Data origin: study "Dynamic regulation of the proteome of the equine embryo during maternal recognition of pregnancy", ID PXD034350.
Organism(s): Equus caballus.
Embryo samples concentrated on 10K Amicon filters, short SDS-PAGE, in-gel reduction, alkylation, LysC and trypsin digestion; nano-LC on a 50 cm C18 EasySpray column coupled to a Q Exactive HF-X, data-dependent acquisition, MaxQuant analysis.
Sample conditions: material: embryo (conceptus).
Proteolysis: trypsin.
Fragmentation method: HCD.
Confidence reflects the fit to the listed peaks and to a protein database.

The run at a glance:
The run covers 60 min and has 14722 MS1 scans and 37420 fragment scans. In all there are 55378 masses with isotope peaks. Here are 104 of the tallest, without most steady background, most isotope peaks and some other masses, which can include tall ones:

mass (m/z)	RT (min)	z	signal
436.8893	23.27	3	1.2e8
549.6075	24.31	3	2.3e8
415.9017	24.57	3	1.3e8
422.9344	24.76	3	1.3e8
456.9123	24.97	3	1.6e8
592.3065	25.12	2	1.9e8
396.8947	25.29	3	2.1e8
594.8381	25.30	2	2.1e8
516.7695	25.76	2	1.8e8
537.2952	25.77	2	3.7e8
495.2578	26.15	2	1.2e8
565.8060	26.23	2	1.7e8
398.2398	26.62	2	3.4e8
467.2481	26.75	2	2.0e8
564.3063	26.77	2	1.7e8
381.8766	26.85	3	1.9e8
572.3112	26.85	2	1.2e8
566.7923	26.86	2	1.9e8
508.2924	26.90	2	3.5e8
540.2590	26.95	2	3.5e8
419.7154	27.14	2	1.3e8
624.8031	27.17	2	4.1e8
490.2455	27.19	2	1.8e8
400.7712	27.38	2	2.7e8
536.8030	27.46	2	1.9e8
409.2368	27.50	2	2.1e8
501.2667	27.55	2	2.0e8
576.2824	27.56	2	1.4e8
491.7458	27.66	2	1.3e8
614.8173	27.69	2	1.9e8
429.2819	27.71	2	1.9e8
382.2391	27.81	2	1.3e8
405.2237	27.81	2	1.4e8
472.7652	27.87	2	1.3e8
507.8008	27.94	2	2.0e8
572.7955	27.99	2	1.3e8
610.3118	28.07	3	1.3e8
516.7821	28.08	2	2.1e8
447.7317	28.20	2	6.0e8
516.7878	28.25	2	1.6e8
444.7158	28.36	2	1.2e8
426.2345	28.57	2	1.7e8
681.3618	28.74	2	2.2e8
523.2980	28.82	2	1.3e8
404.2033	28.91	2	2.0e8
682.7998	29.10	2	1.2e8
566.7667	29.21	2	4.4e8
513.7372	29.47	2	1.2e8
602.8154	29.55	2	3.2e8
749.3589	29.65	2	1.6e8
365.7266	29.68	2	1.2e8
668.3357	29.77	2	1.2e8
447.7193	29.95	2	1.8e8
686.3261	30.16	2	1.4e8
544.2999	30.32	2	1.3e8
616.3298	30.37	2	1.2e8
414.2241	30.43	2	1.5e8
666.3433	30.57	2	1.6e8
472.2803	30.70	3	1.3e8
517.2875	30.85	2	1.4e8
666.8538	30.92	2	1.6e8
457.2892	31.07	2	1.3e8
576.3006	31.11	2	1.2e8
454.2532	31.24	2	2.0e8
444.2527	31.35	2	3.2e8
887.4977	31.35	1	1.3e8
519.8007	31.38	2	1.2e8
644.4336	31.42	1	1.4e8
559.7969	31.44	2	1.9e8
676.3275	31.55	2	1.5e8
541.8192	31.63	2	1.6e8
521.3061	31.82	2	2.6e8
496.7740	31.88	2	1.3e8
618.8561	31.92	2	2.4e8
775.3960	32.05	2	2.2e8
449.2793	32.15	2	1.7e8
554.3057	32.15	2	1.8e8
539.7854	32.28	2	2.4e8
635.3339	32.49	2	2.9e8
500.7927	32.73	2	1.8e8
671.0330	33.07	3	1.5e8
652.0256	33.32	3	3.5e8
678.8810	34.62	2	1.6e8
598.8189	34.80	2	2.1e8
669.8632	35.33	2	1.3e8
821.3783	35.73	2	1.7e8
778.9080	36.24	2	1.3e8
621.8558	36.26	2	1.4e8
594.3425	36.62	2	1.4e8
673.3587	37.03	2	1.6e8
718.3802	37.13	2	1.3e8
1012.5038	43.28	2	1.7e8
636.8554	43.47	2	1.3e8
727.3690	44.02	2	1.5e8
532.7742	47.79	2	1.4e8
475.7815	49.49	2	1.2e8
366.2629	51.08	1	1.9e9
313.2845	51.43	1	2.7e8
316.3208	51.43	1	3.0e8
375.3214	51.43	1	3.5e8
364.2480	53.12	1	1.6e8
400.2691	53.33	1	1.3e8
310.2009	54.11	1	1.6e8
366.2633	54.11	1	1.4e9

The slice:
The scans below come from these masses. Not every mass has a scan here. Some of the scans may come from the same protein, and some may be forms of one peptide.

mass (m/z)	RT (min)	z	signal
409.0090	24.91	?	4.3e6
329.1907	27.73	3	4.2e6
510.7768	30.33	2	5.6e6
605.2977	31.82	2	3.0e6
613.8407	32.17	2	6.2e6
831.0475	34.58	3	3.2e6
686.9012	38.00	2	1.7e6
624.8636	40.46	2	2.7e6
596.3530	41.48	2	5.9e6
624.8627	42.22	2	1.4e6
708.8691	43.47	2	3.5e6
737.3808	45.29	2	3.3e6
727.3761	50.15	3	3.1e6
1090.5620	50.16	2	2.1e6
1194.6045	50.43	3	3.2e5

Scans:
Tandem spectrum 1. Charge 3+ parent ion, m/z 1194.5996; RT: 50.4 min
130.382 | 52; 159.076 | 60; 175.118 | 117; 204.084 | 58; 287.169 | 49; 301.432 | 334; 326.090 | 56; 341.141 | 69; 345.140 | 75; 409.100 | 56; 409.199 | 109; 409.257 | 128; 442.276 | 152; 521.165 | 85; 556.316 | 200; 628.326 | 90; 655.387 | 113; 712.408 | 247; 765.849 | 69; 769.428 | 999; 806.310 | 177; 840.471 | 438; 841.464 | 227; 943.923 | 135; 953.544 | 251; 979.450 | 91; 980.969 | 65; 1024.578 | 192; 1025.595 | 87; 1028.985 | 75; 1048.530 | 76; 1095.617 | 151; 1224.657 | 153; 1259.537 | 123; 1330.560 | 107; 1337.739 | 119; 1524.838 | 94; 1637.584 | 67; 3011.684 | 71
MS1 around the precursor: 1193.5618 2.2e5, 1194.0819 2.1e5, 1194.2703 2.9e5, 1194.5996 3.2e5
Peptide call: WVC(cam)TSGDPQDLAVTDQLAVSVLEAAIAGGVNPAVR selected as M+2, 80%; alternatively WVC(cam)TSGDPQDLAVTDQ(deam)LAVSVLEAAIAGGVNPAVR selected as M+1, 5%
Either deamidation, or the instrument picked a heavier isotope.
From: Urocanate hydratase (UROC1, A0A9L0R887)
Peak labels, taking the likeliest candidate: 769.428: y_8, 840.471: y_9, 953.544: y_10, 712.408: y_7, 556.316: y_5, 1024.578: y_11, 806.310: b_7, 1224.657: y_13, 442.276: y_4, 1095.617: y_12, 1259.537: b_11, 1337.739: y_14, 175.118: y_1, 655.387: y_6, 1330.560: b_12, 345.140: TDQ internal, 341.141: DPQ internal

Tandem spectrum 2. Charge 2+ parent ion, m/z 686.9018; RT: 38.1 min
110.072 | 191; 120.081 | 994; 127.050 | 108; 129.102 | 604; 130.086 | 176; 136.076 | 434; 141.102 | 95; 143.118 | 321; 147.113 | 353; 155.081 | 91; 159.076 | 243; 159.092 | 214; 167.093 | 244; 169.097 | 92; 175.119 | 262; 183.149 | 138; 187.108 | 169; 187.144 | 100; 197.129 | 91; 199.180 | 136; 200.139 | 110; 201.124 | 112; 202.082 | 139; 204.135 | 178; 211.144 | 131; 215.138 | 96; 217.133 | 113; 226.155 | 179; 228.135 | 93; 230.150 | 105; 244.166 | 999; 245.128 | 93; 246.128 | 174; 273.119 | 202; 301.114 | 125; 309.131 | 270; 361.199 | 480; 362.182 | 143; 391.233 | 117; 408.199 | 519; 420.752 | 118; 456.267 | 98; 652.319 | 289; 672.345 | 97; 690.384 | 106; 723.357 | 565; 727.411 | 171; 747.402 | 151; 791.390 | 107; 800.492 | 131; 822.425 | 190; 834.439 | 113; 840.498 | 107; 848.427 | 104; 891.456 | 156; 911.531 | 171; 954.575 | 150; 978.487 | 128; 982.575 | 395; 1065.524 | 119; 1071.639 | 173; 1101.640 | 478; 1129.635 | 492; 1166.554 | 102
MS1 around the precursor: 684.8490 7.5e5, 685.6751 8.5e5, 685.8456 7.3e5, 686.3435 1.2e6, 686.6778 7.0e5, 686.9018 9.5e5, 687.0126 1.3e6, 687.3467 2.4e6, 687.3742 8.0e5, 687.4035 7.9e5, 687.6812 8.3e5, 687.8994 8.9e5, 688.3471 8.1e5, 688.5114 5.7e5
Peptide call: TRIE(cam)GLLAAFPK, 50%; alternatively (cam)-TRIEGLLAAFPK, 15%
The doubt is over which residue is modified.
From: Coatomer subunit delta (ARCN1, A0A5F5PT82), if the peptide is right
Peak labels, taking the likeliest candidate: 244.166: y_2, 120.081: immonium F, 129.102: y_1-H2O, 1129.635: b_10, 1101.640: a_10, 982.575: b_9, 147.113: y_1, 226.155: y_2-H2O, 130.086: y_1-NH3, 911.531: b_8, 727.411: b_6, 954.575: a_9, 420.752: b_7++, 391.233: y_3, 840.498: b_7, 456.267: b_8++

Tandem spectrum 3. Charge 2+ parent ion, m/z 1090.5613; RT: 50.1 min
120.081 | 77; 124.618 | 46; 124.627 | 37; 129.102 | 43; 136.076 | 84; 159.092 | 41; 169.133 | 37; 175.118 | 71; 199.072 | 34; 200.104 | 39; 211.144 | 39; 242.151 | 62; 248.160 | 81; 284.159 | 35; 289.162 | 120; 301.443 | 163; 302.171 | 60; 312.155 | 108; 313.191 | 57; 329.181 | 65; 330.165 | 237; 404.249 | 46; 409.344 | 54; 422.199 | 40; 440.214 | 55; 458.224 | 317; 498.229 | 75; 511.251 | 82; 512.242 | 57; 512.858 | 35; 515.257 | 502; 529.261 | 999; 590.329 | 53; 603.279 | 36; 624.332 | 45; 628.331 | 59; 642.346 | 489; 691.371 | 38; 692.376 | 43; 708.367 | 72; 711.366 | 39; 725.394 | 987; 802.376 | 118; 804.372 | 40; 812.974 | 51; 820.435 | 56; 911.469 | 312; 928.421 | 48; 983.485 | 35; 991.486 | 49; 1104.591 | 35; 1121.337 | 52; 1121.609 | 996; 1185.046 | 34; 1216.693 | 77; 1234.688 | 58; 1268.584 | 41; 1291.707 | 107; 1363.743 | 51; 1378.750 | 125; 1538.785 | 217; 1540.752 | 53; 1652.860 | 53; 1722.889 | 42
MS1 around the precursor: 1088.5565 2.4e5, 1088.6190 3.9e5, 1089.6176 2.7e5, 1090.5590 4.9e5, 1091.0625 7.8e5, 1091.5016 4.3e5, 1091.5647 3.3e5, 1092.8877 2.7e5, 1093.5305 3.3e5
Peptide call: (ac)-SSLQALC(cam)SGLPLWPLPENR, 99%
From: Urocanate hydratase (UROC1, A0A9L0R887)
Peak labels: 529.261: b_5, 1121.609: y_9, 725.394: y_6, 515.257: y_4, 642.346: b_6, 458.224: b_4, 911.469: y_7, 330.165: b_3, 1538.785: y_13, 1378.750: y_12, 289.162: y_2, 802.376: b_7, 312.155: b_3-H2O, 1291.707: y_11, 511.251: b_5-H2O, 1216.693: y_10-H2O, 498.229: y_4-NH3, 708.367: y_6-NH3, 175.118: y_1, 329.181: SLQ internal, 242.151: LQ internal, 302.171: a_3, 1234.688: y_10, 440.214: b_4-H2O, 928.421: b_9-H2O, 624.332: b_6-H2O, 1722.889: y_15, 159.092: immonium W, 200.104: QA internal, 211.144: LP internal, 1104.591: y_9-NH3, 199.072: b_2-H2O

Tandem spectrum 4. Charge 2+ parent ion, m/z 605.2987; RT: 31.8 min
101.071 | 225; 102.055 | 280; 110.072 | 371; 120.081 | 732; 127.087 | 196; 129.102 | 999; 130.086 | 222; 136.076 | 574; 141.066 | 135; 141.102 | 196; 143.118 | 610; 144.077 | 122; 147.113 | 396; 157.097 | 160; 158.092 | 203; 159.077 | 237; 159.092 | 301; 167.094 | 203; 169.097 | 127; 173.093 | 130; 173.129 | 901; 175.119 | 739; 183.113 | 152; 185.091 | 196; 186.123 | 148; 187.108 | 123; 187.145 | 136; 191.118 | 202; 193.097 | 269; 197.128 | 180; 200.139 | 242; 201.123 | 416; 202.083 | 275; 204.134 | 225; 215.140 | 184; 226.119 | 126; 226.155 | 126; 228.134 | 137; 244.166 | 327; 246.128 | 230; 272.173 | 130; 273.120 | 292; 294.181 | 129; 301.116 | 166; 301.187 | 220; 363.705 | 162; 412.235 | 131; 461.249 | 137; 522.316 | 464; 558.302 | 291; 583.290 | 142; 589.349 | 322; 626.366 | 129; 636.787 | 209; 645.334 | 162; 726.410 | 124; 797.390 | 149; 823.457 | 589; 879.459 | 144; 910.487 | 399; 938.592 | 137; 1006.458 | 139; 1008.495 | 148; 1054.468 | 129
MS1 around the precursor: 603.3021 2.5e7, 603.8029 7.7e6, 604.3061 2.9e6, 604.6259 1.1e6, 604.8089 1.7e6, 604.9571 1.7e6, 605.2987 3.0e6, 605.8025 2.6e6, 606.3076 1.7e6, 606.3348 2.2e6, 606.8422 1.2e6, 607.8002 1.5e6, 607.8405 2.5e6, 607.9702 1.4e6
Peptide call: unidentified

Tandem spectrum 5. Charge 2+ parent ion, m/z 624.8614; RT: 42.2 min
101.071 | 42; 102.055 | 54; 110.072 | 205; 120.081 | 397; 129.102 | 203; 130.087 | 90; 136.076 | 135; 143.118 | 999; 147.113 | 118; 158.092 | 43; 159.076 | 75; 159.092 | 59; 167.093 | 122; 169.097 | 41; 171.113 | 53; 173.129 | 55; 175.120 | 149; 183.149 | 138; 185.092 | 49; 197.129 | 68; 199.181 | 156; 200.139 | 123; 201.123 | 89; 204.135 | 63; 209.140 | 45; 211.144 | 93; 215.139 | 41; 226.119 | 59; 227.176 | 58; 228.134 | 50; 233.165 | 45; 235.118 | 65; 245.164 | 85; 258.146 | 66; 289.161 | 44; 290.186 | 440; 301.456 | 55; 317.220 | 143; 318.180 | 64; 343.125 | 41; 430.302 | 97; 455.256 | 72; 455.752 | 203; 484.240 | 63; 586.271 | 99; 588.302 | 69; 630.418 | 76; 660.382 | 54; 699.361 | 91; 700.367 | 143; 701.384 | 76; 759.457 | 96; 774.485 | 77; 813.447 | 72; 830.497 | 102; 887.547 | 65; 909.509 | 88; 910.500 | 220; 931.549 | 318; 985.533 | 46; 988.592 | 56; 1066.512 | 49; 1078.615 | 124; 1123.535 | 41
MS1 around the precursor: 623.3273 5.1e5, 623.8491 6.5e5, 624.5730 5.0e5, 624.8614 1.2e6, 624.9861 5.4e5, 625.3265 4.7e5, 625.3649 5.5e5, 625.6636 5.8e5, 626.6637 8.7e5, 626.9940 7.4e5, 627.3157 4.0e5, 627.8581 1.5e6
Peptide call: (cam)-LFTAESLIGLK, 85%
From: Coatomer subunit delta (ARCN1, A0A5F5PT82)
Peak labels: 143.118: a_1, 290.186: a_2, 120.081: immonium F, 931.549: y_9, 129.102: y_1-H2O, 199.181: LI-CO internal, 317.220: y_3, 1078.615: y_10, 147.113: y_1, 830.497: y_8, 430.302: y_4, 759.457: y_7, 130.087: y_1-NH3, 201.123: SL internal, 630.418: y_6, 318.180: b_2, 227.176: LI internal, 173.129: SL-CO internal, 102.055: immonium E, 171.113: b_1

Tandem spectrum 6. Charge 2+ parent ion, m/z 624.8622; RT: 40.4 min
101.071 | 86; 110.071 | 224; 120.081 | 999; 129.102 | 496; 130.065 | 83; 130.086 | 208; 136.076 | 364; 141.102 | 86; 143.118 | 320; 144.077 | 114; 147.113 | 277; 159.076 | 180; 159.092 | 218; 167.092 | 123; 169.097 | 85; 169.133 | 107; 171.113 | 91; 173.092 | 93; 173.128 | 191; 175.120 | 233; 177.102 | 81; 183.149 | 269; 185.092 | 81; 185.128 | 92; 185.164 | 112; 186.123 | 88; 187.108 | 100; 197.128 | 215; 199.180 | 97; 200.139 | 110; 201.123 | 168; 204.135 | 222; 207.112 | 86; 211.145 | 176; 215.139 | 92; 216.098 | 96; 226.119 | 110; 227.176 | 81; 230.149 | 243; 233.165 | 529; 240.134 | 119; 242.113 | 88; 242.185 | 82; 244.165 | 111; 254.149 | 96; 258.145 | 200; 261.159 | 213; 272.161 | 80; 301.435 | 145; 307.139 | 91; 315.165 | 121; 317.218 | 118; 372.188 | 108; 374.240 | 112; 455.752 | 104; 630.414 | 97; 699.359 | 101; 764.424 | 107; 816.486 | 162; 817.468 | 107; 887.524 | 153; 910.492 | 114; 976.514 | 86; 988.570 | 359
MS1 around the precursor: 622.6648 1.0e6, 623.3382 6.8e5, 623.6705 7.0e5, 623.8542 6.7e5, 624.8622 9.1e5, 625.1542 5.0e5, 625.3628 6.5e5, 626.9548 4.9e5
Same precursor as scan 5, but 2 min earlier. A modification may sit on another residue here, which would move the fragments between the two sites. The peaks in common include scan 5's y_1, y_3 and y_6.
Peptide call: LFTAE(cam)SLIGLK, 70%
From: Coatomer subunit delta (ARCN1, A0A5F5PT82), if the peptide is right
Peak labels: 120.081: immonium F, 233.165: a_2, 129.102: y_1-H2O, 988.570: y_9, 147.113: y_1, 261.159: b_2, 130.086: y_1-NH3, 816.486: y_7, 887.524: y_8, 317.218: y_3, 630.414: y_6, 242.185: y_2-H2O

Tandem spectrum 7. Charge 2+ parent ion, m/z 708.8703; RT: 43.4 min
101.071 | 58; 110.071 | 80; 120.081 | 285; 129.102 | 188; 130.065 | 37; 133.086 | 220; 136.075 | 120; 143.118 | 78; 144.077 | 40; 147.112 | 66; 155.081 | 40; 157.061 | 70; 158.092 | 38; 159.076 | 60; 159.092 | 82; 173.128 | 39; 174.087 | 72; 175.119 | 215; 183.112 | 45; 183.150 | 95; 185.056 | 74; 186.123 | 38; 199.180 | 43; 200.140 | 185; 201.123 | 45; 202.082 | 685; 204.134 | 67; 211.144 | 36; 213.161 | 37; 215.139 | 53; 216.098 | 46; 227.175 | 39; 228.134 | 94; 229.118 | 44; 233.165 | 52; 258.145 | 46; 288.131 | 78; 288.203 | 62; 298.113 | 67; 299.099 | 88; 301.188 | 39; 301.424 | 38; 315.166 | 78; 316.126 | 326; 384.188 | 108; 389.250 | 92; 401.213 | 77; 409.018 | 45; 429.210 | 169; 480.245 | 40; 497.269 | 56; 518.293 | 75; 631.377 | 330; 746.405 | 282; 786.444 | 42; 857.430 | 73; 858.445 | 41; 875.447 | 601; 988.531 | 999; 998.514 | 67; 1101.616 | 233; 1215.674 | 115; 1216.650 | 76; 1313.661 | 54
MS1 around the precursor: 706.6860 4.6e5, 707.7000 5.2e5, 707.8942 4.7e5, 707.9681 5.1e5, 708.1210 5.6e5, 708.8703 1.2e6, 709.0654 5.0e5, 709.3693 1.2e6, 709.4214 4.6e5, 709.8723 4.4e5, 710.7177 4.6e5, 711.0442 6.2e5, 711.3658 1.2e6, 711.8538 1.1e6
Peptide call: NSNILEDLETLR, 99%
From: Coatomer subunit delta (ARCN1, A0A5F5PT82)
Peak labels: 988.531: y_8, 202.082: b_2, 875.447: y_7, 631.377: y_5, 316.126: b_3, 746.405: y_6, 1101.616: y_9, 175.119: y_1, 200.140: NI-CO internal, 429.210: b_4, 228.134: NI internal, 389.250: y_3, 299.099: b_3-NH3, 288.131: a_3, 315.166: SNI internal, 401.213: a_4, 518.293: y_4, 185.056: b_2-NH3, 857.430: y_7-H2O, 174.087: a_2, 298.113: b_3-H2O, 288.203: y_2, 215.139: TL internal, 201.123: DL-CO internal, 229.118: DL internal, 199.180: IL-CO internal, 227.175: IL internal, 158.092: y_1-NH3

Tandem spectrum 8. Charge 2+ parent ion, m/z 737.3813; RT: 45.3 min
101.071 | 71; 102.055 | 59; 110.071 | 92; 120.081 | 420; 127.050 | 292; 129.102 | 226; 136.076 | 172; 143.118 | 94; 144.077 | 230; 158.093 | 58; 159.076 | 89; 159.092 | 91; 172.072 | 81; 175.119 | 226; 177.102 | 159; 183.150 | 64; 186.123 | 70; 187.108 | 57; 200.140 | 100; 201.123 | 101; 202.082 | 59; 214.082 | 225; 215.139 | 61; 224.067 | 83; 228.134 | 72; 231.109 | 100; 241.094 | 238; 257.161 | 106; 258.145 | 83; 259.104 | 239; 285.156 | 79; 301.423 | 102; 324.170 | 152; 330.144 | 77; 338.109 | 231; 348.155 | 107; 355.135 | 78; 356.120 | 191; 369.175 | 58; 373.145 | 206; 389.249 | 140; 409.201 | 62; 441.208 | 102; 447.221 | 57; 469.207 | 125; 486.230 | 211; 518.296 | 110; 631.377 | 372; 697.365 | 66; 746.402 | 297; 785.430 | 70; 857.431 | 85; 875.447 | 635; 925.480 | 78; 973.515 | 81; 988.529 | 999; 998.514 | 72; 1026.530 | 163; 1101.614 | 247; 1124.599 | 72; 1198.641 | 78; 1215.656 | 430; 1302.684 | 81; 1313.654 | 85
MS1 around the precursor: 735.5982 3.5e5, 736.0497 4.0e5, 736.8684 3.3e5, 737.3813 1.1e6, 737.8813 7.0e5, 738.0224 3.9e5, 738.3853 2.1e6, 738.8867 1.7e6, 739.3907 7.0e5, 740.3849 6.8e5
Compared with scan 7, the neutral mass is about 57.02 Da heavier. Shared peaks include that scan's y_1, y_3, y_4, y_5, y_6, y_7, y_8 and y_9. Moved by the same mass: scan 7's b_2 to 259.104, b_3 to 373.145, b_4 to 486.230.
Peptide call: (cam)-NSNILEDLETLR, 85%
From: Coatomer subunit delta (ARCN1, A0A5F5PT82)
Peak labels: 988.529: y_8, 875.447: y_7, 1215.656: y_10, 631.377: y_5, 746.402: y_6, 1101.614: y_9, 259.104: b_2, 241.094: b_2-H2O, 144.077: a_1, 175.119: y_1, 486.230: b_4, 373.145: b_3, 356.120: b_3-NH3, 389.249: y_3, 469.207: b_4-NH3, 518.296: y_4, 200.140: NI-CO internal, 231.109: a_2, 857.431: y_7-H2O, 1302.684: y_11, 172.072: b_1, 355.135: b_3-H2O, 1198.641: y_10-NH3, 228.134: NI internal, 215.139: TL internal, 102.055: immonium E, 202.082: SN internal, 158.093: y_1-NH3

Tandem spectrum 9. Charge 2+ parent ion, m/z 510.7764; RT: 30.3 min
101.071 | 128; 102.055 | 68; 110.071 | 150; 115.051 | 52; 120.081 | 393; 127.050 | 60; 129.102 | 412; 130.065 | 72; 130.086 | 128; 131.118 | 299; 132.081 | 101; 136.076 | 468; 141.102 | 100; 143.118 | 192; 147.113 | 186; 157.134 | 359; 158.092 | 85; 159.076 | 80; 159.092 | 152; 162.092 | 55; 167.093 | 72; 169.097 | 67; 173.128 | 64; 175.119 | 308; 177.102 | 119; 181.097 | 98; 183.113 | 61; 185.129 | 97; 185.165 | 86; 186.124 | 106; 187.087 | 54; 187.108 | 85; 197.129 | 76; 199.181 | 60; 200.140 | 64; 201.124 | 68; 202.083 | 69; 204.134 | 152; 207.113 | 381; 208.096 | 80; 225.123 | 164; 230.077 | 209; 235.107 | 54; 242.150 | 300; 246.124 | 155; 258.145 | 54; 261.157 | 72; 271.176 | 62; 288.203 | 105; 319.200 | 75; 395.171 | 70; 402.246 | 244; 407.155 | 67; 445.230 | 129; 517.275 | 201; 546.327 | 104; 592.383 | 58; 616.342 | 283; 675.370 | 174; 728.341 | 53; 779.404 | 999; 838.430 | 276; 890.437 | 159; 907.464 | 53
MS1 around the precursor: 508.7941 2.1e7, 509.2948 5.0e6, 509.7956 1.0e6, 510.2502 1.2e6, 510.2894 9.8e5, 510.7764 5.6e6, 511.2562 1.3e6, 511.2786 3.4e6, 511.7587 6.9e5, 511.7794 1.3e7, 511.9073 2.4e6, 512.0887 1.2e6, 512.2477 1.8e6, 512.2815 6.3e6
Peptide call: LQYVDNIR, 99%
From: Urocanate hydratase (UROC1, A0A9L0R887)
Peak labels: 779.404: y_6, 136.076: immonium Y, 175.119: y_1, 242.150: b_2, 616.342: y_5, 402.246: y_3, 517.275: y_4, 225.123: b_2-NH3, 890.437: y_7-NH3, 445.230: y_7-H2O++, 101.071: immonium Q, 288.203: y_2, 158.092: y_1-NH3, 271.176: y_2-NH3, 907.464: y_7

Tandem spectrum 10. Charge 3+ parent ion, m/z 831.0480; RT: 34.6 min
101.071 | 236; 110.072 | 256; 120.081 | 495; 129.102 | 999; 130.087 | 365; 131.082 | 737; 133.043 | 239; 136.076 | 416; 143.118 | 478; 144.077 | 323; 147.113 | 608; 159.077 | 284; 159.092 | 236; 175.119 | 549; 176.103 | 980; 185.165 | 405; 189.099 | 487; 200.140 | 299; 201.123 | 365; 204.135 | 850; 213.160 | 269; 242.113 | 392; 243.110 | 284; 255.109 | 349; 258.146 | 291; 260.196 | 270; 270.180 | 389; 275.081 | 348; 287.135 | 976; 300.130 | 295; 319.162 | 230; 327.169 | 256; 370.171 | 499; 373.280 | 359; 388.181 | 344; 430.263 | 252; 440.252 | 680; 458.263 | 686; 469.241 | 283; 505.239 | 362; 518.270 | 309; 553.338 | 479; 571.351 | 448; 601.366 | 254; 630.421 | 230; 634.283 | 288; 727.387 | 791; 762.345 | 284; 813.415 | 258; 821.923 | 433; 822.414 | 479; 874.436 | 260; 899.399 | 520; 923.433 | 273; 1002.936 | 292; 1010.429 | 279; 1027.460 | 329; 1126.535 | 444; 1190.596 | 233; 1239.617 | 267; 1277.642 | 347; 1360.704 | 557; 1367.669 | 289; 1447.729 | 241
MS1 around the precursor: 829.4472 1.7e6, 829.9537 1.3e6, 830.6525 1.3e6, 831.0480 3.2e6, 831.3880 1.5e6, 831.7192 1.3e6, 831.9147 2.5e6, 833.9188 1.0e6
Peptide call: (cam)-TQTVC(cam)NFTDGALVQHQEWDGK, 90%
From: Fatty acid binding protein 5 (FABP5, F6RGN2)
Peak labels: 129.102: y_1-H2O, 287.135: b_2, 204.135: y_2, 131.082: a_1, 147.113: y_1, 899.399: y_7, 370.171: b_3-H2O, 120.081: immonium F, 1126.535: y_9, 130.087: y_1-NH3, 505.239: y_4, 388.181: b_3, 1027.460: y_8, 1002.936: y_17++, 1367.669: y_12, 634.283: y_5, 159.077: b_1, 762.345: y_6, 469.241: b_4-H2O, 1010.429: y_8-NH3, 1239.617: y_10, 110.072: immonium H, 133.043: immonium C(cam), 101.071: immonium Q, 159.092: immonium W, 319.162: y_3

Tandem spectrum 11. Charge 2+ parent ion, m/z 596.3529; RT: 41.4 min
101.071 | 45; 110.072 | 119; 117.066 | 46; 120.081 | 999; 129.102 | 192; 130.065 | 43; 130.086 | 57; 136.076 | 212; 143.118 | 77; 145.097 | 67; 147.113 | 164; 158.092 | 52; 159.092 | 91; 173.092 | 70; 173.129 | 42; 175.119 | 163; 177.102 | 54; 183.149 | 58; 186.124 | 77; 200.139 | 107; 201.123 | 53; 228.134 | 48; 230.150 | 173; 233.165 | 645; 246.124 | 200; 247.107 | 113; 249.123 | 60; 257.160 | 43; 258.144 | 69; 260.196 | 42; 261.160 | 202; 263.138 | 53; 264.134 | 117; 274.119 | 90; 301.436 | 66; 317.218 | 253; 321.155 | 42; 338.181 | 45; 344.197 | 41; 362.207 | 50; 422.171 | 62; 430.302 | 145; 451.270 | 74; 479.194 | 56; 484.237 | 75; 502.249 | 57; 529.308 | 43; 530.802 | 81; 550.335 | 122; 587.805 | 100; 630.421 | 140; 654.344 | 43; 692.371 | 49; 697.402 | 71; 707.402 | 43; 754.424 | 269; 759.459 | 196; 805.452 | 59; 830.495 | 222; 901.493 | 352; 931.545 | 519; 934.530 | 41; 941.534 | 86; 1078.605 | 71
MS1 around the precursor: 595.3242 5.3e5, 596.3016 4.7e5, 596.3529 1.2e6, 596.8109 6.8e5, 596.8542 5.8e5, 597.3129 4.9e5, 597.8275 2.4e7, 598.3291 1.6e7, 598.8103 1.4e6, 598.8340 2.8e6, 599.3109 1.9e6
Against scan 5, this peptide measures about 57.02 Da lighter. Shared peaks include that scan's y_1, y_3, y_4, y_6, y_7, y_8, y_9 and y_10. Shifted by that mass: that scan's b_2 to 261.160.
Peptide call: LFTAESLIGLK, 99%
From: Coatomer subunit delta (ARCN1, A0A5F5PT82)
Peak labels: 120.081: immonium F, 233.165: a_2, 931.545: y_9, 317.218: y_3, 830.495: y_8, 261.160: b_2, 759.459: y_7, 129.102: y_1-H2O, 147.113: y_1, 430.302: y_4, 630.421: y_6, 530.802: y_10-H2O++, 1078.605: y_10, 173.092: TA internal, 145.097: TA-CO internal, 249.123: FT internal, 130.086: y_1-NH3, 201.123: SL internal, 362.207: b_3, 173.129: SL-CO internal, 260.196: y_2, 344.197: b_3-H2O
Likely co-fragmented peptide: QYFGFVLYR, 2+, precursor 596.81. Ions: 175.119: y_1, 338.181: y_2, 550.335: y_4, 697.402: y_5, 754.424: y_6, 901.493: y_7

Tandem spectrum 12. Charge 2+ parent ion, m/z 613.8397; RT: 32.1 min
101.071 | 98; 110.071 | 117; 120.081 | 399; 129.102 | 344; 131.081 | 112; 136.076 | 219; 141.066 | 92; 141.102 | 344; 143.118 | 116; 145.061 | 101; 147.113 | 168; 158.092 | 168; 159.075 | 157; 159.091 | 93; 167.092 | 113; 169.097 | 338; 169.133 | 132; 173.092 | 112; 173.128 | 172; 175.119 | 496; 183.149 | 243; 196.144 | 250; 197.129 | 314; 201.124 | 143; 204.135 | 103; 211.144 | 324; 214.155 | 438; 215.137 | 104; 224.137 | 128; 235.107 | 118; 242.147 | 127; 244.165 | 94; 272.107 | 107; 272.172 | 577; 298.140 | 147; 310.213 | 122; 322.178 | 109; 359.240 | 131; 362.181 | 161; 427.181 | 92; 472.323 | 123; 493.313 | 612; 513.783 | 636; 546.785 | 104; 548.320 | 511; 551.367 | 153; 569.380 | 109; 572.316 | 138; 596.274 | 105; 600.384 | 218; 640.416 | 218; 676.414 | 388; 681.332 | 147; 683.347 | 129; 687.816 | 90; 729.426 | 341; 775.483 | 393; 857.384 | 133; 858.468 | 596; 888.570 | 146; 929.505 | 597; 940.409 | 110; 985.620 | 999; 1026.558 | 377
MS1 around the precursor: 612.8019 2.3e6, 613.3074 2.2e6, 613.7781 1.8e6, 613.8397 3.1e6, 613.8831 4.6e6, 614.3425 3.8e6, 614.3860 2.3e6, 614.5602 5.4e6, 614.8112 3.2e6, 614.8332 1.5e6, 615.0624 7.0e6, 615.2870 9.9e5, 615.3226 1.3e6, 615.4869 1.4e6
Peptide call: LSPAEEQLALR, 99%
From: Urocanate hydratase (UROC1, A0A9L0R887)
Peak labels: 513.783: y_9++, 929.505: y_8, 858.468: y_7, 175.119: y_1, 1026.558: y_9, 729.426: y_6, 600.384: y_5, 173.128: a_2, 158.092: y_1-NH3, 298.140: PAE internal, 201.124: b_2, 359.240: y_3, 472.323: y_4, 101.071: immonium Q, 427.181: PAEE internal
Likely co-fragmented peptide: QLPLVKPYLR, 2+, precursor 613.88. Ions: 548.320: y_4, 676.414: y_5, 775.483: y_6, 888.570: y_7, 985.620: y_8

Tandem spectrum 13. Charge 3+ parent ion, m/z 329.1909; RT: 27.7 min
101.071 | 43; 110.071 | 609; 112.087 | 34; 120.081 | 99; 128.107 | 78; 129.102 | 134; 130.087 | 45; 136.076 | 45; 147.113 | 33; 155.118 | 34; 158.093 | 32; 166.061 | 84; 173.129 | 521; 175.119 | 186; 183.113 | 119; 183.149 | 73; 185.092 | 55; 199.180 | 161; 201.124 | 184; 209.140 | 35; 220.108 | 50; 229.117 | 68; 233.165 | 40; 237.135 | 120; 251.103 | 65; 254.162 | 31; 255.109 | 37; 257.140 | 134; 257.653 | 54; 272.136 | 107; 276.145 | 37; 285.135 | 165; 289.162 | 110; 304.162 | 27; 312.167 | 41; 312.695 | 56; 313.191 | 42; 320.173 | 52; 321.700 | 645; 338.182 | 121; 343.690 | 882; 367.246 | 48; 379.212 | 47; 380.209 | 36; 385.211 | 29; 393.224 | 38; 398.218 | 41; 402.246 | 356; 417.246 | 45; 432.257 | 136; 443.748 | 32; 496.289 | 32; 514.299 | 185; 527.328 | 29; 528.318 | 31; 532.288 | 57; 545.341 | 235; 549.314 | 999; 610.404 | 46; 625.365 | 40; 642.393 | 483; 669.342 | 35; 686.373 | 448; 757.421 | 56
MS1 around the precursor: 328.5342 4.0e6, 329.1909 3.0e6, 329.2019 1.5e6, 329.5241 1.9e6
Peptide call: VTVHFINR, 99%
From: Adrenal ferredoxin (A0A9L0TBA0)
Peak labels: 549.314: y_4, 343.690: y_5++, 110.071: immonium H, 173.129: a_2, 686.373: y_5, 402.246: y_3, 175.119: y_1, 201.124: b_2, 285.135: HF internal, 257.140: HF-CO internal, 338.182: TVH internal, 237.135: VH internal, 183.113: b_2-H2O, 289.162: y_2, 272.136: y_2-NH3, 120.081: immonium F, 532.288: y_4-NH3, 320.173: TVH-H2O internal, 398.218: HFI internal, 393.224: y_6++, 209.140: VH-CO internal, 669.342: y_5-NH3, 112.087: immonium R-NH3, 443.748: y_7++, 158.093: y_1-NH3

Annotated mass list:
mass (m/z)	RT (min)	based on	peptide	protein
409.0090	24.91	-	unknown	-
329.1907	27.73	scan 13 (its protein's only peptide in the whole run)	VTVHFINR	Adrenal ferredoxin (A0A9L0TBA0) (rests on one peptide)
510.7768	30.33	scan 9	LQYVDNIR	UROC1
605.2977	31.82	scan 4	unknown	-
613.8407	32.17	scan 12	LSPAEEQLALR	UROC1
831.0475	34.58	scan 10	(cam)-TQTVC(cam)NFTDGALVQHQEWDGK	FABP5
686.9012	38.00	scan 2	TRIE(cam)GLLAAFPK (only a guess)	ARCN1, if the peptide is right
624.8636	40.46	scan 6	LFTAE(cam)SLIGLK (uncertain)	ARCN1, if the peptide is right
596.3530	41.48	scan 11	LFTAESLIGLK	ARCN1
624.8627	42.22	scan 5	(cam)-LFTAESLIGLK	ARCN1
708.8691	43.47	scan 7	NSNILEDLETLR	ARCN1
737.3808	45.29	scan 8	(cam)-NSNILEDLETLR	ARCN1
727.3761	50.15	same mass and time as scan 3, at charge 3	(ac)-SSLQALC(cam)SGLPLWPLPENR	UROC1
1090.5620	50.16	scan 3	(ac)-SSLQALC(cam)SGLPLWPLPENR	UROC1
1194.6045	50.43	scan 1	WVC(cam)TSGDPQDLAVTDQLAVSVLEAAIAGGVNPAVR selected as M+2 (uncertain)	UROC1

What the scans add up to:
- Scans 1, 3, 9 and 12: 4 peptides of Urocanate hydratase (UROC1, A0A9L0R887). These scans cover residues 2-20, 36-46 and 451-493 of its 676 residues.
- Scans 5, 7, 8 and 11: 2 peptides of Coatomer subunit delta (ARCN1, A0A5F5PT82). These scans cover residues 142-153 and 406-416 of its 580 residues. Scans 2 and 6 may belong here too.